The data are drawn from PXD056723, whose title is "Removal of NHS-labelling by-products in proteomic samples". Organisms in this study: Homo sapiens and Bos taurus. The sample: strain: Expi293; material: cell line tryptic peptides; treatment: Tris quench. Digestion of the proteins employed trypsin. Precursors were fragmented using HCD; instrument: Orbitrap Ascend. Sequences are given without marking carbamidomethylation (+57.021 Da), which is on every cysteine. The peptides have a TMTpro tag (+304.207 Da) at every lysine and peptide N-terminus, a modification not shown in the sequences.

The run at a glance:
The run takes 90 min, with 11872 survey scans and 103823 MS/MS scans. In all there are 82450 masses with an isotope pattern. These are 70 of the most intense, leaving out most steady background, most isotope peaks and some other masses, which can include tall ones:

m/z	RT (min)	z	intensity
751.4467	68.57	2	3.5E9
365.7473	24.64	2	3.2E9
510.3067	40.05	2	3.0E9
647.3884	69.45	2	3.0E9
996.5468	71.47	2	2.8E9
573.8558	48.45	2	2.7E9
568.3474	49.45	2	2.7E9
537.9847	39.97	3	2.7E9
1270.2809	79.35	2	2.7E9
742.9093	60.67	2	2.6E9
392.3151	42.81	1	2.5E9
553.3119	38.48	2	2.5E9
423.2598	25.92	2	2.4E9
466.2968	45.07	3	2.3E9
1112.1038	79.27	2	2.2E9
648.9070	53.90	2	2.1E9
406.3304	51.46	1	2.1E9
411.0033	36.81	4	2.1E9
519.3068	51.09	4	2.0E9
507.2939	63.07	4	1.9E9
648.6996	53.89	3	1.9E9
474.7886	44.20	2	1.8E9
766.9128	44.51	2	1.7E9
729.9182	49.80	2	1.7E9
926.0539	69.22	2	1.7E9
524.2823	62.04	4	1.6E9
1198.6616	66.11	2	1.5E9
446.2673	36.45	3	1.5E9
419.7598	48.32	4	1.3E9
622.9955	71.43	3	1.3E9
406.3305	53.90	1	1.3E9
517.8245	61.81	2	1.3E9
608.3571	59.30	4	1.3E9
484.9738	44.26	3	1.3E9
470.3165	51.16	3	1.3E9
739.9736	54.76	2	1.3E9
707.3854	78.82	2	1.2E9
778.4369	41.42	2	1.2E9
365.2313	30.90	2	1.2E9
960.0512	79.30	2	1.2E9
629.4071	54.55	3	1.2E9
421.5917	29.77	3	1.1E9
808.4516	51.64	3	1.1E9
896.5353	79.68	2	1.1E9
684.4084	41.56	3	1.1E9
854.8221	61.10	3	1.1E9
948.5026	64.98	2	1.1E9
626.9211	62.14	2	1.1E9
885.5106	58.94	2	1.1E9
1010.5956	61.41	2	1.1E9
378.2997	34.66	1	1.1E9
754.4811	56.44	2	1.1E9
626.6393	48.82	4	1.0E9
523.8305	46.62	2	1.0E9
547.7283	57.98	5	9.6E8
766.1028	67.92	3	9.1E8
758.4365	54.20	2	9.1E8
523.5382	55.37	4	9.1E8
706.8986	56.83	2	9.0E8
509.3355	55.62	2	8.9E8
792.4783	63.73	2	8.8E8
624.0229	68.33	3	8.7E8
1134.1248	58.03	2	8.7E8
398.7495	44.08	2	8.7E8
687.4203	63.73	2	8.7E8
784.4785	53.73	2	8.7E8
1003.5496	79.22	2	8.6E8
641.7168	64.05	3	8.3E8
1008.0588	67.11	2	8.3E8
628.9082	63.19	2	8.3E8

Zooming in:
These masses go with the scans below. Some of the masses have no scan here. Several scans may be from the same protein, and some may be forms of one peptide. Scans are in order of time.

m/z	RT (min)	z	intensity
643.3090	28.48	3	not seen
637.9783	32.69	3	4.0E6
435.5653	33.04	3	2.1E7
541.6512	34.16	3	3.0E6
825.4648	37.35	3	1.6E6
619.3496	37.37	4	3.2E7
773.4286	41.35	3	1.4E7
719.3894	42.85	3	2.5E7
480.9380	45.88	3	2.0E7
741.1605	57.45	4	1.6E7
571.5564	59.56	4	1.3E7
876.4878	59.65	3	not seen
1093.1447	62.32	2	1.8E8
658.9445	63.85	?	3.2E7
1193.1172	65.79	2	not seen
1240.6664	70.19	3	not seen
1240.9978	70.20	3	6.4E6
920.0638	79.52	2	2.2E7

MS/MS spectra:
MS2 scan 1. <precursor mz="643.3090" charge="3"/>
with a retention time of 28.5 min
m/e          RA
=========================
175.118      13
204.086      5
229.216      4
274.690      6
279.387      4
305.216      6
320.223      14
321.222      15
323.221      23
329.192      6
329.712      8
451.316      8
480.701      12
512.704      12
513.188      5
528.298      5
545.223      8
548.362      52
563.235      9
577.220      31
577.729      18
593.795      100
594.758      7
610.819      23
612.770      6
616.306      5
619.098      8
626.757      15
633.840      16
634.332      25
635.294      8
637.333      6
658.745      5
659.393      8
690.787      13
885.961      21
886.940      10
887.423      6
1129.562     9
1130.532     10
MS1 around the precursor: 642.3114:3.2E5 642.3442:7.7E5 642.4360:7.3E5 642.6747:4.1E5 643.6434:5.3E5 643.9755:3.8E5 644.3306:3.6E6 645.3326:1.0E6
Call: M(+15.99)HCCDEVQPK
Assignment confidence: high
Marked peaks: 548.36 y2+, 577.22 b6++, 626.76 b7++, 690.79 b8++, 512.70 b5++, 451.32 y1+, 659.39 y3-NH3+, 274.69 y2++, 305.22 whole tag

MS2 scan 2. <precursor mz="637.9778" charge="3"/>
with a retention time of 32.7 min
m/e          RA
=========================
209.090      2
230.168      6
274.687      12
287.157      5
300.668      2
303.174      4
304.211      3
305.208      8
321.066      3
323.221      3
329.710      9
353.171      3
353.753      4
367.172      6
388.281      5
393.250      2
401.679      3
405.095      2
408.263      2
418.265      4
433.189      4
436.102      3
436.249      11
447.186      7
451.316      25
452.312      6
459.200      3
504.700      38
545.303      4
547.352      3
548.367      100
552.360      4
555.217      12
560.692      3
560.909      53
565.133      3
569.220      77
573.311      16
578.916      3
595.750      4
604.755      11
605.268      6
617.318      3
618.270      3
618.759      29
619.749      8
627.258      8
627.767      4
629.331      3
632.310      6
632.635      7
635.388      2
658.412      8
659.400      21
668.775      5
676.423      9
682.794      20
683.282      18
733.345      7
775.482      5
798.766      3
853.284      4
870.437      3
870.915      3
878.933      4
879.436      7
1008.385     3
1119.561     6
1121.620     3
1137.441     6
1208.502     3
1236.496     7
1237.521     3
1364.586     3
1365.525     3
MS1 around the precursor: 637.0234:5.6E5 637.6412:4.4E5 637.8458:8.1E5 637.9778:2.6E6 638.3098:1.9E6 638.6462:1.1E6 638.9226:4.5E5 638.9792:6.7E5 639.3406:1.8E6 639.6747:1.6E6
Compared with scan 1, this peptide measures about 15.99 Da lighter. Shared peaks include scan 1's y1+, y2+ and y2++. Shifted by that mass, divided by the ion's charge: that scan's b5++ to 504.70, b6++ to 569.22, b7++ to 618.76, b8++ to 682.79.
Call: MHCCDEVQPK
Assignment confidence: high
Marked peaks: 548.37 y2+, 569.22 b6++, 504.70 b5++, 618.76 b7++, 451.32 y1+, 659.40 y3-NH3+, 682.79 b8++, 573.31 b2+, 274.69 y2++, 436.25 b1+, 676.42 y3+, 658.41 y3-H2O+, 1236.50 b7+, 447.19 b4++, 733.35 b3+, 632.31 parent-NH3+++, 1137.44 b6+, 367.17 b3++, 287.16 b2++, 775.48 y4+, 545.30 a2+, 1008.39 b5+, 565.13 internal CCDE, 1364.59 b8+, 321.07 internal CC, 1208.50 a7+, 408.26 a1+

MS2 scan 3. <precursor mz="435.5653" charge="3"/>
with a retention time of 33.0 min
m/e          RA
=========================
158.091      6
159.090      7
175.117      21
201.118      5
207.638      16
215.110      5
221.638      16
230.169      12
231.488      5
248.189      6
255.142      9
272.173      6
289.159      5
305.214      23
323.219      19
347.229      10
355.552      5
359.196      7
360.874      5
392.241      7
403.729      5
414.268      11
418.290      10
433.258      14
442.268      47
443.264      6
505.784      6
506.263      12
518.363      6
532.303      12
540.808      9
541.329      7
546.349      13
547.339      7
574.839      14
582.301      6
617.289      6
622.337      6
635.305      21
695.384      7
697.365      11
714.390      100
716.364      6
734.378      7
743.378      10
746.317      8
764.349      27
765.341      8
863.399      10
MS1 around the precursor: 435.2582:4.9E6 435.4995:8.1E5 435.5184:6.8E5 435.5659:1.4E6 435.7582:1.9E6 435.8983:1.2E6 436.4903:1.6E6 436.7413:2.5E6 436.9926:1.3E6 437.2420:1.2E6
Call: HVEEFSPR
Assignment confidence: high
Marked peaks: 442.27 b1+, 764.35 y6+, 635.31 y5+, 175.12 y1+, 221.64 b1++, 506.26 y4+, 255.14 y2-NH3+, 359.20 y3+, 158.09 y1-NH3+

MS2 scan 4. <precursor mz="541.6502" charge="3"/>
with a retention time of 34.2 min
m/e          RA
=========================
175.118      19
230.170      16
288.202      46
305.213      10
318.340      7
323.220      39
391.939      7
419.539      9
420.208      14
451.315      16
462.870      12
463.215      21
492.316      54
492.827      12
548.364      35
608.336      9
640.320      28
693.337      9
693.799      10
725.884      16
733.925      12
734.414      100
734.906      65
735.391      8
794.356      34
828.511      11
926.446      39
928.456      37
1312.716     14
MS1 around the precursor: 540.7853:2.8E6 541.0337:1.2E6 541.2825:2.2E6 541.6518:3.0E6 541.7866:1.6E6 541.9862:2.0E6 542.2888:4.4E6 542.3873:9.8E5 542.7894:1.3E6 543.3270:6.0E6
Call: unknown

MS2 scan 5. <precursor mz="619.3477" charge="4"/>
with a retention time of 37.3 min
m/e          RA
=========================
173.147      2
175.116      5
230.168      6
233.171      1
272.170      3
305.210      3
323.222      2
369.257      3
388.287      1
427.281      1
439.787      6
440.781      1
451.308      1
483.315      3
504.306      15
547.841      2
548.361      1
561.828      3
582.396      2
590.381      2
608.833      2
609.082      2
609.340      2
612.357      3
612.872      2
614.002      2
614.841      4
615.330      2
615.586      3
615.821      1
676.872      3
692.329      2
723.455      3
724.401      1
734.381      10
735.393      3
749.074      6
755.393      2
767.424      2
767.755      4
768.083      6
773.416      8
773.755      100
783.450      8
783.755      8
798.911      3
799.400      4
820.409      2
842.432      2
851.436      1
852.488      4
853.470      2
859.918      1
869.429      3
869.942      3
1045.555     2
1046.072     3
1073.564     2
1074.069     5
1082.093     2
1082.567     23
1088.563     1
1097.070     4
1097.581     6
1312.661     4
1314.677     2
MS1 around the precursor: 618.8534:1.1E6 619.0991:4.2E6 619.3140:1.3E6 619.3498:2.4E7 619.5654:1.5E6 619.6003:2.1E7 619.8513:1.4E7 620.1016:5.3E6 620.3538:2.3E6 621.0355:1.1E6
Call: KVEEEEDESALKR
Assignment confidence: high
Marked peaks: 504.31 y6++, 734.38 b7++, 768.08 b12+++ M+2, 439.79 y5++, 175.12 y1+, 614.84 parent-H2O++++, 767.76 b12+++ M+1, 798.91 b8++, 612.36 b5++, 483.32 b3++, 369.26 b1++, 676.87 b6++, 305.21 whole tag, 869.43 y12++, 561.83 y7++, 547.84 b4++, 767.42 b12+++, 755.39 y10++, 590.38 y2-NH3+, 842.43 b9++

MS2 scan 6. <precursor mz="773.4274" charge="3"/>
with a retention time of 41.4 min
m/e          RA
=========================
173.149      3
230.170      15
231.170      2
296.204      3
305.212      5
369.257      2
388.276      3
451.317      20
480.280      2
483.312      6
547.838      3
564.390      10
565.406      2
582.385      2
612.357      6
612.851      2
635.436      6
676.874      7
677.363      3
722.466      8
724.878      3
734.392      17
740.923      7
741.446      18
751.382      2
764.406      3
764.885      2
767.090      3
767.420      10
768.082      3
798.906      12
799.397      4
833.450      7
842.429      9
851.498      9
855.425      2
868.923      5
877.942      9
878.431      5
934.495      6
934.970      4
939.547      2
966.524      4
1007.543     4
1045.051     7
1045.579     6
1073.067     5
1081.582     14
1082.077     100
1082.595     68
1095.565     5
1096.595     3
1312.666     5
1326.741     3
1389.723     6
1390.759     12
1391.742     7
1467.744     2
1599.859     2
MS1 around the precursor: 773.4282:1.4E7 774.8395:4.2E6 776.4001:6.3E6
Against scan 5, the neutral mass is about 156.10 Da lighter. Recurring here: that scan's b1++, b3++, b4++, b5++, b6++, b7++, b8++ and b9++.
Call: KVEEEEDESALK
Assignment confidence: high
Marked peaks: 451.32 y1+, 734.39 b7++, 798.91 b8++, 564.39 y2+, 767.42 parent-H2O+++, 842.43 b9++, 877.94 b10++, 851.50 y5+, 722.47 y4+, 676.87 b6++, 934.50 b11++, 612.36 b5++, 635.44 y3+, 483.31 b3++, 305.21 whole tag, 1095.57 y7+, 868.92 b10-H2O++, 966.52 y6+, 547.84 b4++, 369.26 b1++, 1467.74 b7+

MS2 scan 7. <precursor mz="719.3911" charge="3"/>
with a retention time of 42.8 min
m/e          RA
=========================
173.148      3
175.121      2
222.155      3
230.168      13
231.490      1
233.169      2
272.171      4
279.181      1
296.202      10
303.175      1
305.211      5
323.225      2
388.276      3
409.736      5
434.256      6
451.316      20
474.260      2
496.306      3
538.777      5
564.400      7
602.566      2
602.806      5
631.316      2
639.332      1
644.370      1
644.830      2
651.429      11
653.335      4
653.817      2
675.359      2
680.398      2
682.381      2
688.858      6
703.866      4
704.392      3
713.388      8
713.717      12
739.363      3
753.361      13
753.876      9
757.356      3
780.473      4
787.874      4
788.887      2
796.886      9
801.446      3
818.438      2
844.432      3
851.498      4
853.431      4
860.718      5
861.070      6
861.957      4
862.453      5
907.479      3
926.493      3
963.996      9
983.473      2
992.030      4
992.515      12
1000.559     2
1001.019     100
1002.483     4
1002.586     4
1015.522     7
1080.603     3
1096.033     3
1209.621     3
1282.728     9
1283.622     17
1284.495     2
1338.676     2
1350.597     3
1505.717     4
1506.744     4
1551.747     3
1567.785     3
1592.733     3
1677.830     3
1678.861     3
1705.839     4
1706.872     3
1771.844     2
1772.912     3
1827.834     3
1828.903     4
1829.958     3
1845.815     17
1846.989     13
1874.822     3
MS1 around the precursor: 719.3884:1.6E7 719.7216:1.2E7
Call: ELRDEEQTAESIK
Assignment confidence: high
Marked peaks: 451.32 y1+, 753.36 b10++, 713.72 parent-NH3+++, 651.43 y3+, 796.89 b11++, 713.39 parent-H2O+++, 564.40 y2+, 434.26 b1+, 688.86 b9++, 409.74 b4++, 305.21 whole tag, 862.45 y12++ M+1, 538.78 b6++, 602.81 b7++, 1505.72 b10+, 851.50 y5+, 653.34 b8++, 780.47 y4+, 853.43 b12++, 787.87 b11-H2O++, 861.96 y12++, 1705.84 b12+, 844.43 b12-H2O++, 801.45 b4-NH3+, 1080.60 y7+, 1592.73 b11+, 474.26 b5++, 644.83 b8-NH3++, 1338.68 y9+

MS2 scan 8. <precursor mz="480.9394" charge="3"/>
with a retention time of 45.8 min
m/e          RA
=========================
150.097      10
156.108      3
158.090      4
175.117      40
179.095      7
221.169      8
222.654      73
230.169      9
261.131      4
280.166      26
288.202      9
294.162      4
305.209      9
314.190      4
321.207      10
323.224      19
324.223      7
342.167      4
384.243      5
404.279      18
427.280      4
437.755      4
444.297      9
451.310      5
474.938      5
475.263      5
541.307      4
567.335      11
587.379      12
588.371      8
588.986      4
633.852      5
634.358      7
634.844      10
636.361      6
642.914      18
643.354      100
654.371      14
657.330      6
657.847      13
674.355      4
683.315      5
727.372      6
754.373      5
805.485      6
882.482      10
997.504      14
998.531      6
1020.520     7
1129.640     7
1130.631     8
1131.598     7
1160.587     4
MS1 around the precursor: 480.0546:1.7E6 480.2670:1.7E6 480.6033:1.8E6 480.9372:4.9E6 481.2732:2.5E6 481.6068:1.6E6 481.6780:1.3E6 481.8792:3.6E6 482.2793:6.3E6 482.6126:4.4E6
Call: VYSLDDIRR
Assignment confidence: high
Marked peaks: 222.65 y3++, 175.12 y1+, 280.17 y4++, 404.28 b1+, 997.50 b6+, 654.37 b3+, 567.34 b2+, 882.48 b5+, 444.30 y3+, 305.21 whole tag, 634.36 b8++ M+1, 657.33 y5-NH3+, 636.36 b3-H2O+, 474.94 parent-H2O+++, 633.85 b8++, 475.26 parent-NH3+++, 541.31 y4-H2O+, 427.28 y3-NH3+, 158.09 y1-NH3+, 314.19 y2-NH3+, 674.36 y5+

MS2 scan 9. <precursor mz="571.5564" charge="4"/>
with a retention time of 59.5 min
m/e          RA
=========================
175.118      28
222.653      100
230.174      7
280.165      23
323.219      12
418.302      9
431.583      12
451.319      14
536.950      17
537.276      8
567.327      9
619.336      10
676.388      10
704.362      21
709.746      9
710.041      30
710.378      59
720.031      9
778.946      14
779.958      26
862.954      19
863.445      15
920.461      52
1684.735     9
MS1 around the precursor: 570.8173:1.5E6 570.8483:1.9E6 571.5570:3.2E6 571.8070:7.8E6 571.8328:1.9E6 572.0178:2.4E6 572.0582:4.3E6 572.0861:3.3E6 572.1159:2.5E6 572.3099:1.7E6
Relative to scan 8, this peptide measures about 842.40 Da heavier. The peaks in common include that scan's y1+, y3++ and y4++.
Call: IEESIDRVYSLDDIRR
Assignment confidence: fairly high
Marked peaks: 222.65 y3++, 920.46 b13++, 175.12 y1+, 280.17 y4++, 704.36 y11++, 862.95 b12++, 676.39 b3+, 418.30 b1+

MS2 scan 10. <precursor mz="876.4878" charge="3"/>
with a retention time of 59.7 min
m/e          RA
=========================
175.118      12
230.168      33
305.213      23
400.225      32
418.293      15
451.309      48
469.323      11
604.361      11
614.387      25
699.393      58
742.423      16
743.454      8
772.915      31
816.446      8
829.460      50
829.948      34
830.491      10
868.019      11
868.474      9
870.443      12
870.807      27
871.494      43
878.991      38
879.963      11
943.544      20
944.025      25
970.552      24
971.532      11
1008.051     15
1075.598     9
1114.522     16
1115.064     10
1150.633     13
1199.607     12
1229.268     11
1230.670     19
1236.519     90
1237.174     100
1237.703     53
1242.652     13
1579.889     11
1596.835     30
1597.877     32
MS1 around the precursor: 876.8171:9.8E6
Call: ISKESEDFIVEQYK
Assignment confidence: high
Marked peaks: 699.39 b7++, 829.46 b9++, 871.49 y4+, 878.99 b10++, 772.92 b8++, 870.81 parent-NH3+++, 614.39 y2+, 970.55 y5+, 305.21 whole tag, 418.29 b1+, 469.32 b3++

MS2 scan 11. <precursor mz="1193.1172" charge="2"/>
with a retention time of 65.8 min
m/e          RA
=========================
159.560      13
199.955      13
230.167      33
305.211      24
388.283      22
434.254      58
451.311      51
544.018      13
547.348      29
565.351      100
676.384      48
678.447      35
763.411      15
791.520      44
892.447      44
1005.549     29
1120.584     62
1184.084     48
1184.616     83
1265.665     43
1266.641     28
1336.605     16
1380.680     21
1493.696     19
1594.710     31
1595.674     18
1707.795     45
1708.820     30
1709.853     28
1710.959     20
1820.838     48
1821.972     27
Call: EIESEIDSEEELINK
Assignment confidence: high
Marked peaks: 565.35 y2+, 1184.62 parent-NH3++, 1120.58 b7+, 434.25 b1+, 451.31 y1+, 676.38 b3+, 1707.80 b12+, 892.45 b5+, 791.52 y4+, 1265.67 y8+, 678.45 y3+, 1594.71 b11+, 547.35 b2+, 1005.55 b6+, 1709.85 y12+, 305.21 whole tag, 1380.68 y9+, 763.41 b4+

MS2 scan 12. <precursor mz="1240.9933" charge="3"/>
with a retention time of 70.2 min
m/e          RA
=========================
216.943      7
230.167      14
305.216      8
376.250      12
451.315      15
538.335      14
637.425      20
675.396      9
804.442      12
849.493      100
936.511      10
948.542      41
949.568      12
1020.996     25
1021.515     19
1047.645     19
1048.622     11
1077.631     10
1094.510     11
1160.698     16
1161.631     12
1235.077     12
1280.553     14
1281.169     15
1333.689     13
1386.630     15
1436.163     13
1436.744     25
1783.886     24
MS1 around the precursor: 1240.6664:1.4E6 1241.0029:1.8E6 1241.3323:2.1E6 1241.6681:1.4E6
Call: AEAVESAQAGDKCDFTGTLIVVPDVSK isolated at M+1
Assignment confidence: fairly high
Marked peaks: 849.49 y5+, 1021.00 b14++, 637.43 y3+, 1047.65 y7+, 1160.70 y8+, 451.32 y1+, 804.44 b5+, 376.25 b1+, 675.40 b4+, 305.22 whole tag

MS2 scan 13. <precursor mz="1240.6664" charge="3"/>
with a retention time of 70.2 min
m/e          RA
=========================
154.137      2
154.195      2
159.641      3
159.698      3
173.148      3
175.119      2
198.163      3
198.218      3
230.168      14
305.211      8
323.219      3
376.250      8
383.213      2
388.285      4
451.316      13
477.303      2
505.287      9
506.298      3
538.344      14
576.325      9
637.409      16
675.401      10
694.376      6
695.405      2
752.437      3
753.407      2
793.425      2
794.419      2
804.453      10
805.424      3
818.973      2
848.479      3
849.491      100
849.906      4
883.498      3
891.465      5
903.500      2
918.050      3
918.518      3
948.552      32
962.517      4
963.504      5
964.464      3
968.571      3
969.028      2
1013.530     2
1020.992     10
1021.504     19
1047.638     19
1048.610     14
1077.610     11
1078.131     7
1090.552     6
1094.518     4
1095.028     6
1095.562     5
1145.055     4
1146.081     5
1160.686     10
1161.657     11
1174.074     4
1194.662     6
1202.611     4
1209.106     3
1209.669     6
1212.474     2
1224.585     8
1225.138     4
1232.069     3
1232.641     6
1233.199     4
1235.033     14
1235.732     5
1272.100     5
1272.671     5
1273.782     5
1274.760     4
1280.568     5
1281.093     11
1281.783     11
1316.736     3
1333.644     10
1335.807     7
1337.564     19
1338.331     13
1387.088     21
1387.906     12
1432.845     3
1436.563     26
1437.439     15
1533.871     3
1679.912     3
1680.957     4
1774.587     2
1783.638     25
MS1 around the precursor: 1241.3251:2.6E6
Call: AEAVESAQAGDKCDFTGTLIVVPDVSK
Assignment confidence: high
Marked peaks: 849.49 y5+, 948.55 y6+, 1047.64 y7+, 637.41 y3+, 538.34 y2+, 451.32 y1+, 675.40 b4+, 1020.99 b14++, 804.45 b5+, 1160.69 y8+, 1333.64 b11+, 576.33 b3+, 505.29 b2+, 376.25 b1+, 305.21 whole tag, 1090.55 b8+, 1095.03 b15++ M+1, 963.50 b13++, 891.47 b6+, 1272.10 b19-NH3++, 1273.78 y9+, 962.52 b7+, 1145.06 b16++, 1094.52 b15++, 883.50 b12++, 752.44 y4+, 969.03 y15-H2O++, 477.30 a2+

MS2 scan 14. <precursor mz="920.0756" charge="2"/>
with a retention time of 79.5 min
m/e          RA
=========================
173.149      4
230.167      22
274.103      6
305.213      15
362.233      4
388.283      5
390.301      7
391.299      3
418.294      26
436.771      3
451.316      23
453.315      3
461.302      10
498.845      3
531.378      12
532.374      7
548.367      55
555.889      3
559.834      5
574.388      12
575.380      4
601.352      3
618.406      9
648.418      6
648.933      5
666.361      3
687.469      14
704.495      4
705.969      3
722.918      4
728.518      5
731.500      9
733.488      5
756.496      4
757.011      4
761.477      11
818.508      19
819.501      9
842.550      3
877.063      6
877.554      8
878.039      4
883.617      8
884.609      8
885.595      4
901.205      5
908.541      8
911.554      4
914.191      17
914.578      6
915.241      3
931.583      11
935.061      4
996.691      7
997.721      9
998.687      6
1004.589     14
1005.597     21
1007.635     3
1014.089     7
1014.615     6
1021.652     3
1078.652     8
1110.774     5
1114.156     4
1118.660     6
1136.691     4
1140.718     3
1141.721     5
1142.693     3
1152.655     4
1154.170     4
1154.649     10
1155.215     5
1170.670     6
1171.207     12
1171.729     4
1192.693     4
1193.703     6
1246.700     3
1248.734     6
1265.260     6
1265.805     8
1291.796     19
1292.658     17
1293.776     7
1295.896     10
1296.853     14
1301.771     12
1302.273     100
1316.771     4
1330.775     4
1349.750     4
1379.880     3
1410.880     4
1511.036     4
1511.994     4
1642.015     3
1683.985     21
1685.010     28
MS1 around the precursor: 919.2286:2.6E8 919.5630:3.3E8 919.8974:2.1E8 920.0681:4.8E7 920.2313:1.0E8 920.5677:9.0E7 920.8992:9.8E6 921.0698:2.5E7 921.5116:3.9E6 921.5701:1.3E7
Call: GVLLMLFGGVPK
Assignment confidence: fairly high
Marked peaks: 548.37 y2+, 451.32 y1+, 818.51 b5+, 1291.80 b10+, 305.21 whole tag, 687.47 b4+, 1004.59 y7-NH3+, 574.39 b3+, 761.48 y5+, 931.58 b6+, 461.30 b2+, 908.54 y6+, 1078.65 b7+, 1248.73 y9-NH3+, 1193.70 b9+ M+1, 1192.69 b9+, 1152.66 y8+, 362.23 b1+, 911.55 parent-NH3++, 1021.65 y7+

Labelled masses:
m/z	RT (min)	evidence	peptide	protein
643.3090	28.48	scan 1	M(+15.99)HCCDEVQPK	MCM6
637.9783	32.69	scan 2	MHCCDEVQPK	MCM6
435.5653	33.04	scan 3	HVEEFSPR	MCM6
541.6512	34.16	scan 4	unassigned	-
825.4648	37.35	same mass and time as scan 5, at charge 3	KVEEEEDESALKR	MCM6
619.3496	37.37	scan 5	KVEEEEDESALKR	MCM6
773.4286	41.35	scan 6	KVEEEEDESALK	MCM6
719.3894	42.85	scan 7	ELRDEEQTAESIK	MCM6
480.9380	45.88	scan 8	VYSLDDIRR	MCM6
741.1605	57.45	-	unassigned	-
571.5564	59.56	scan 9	IEESIDRVYSLDDIRR	MCM6
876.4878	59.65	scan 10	ISKESEDFIVEQYK	MCM6
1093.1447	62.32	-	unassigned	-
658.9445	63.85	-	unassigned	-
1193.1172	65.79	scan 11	EIESEIDSEEELINK	MCM6
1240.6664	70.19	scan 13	AEAVESAQAGDKCDFTGTLIVVPDVSK	MCM6
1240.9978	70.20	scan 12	AEAVESAQAGDKCDFTGTLIVVPDVSK isolated at M+1	MCM6
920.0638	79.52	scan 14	GVLLMLFGGVPK	MCM6

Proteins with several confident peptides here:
- Scans 1, 2, 3, 5, 6, 7, 8, 9, 10, 11, 12, 13 and 14: 11 peptides of DNA replication licensing factor MCM6 (MCM6, Q14566). These scans cover residues 230-256, 314-326, 367-378, 408-415, 559-574, 586-599, 634-643, 733-745 and 755-769 of its 821 residues.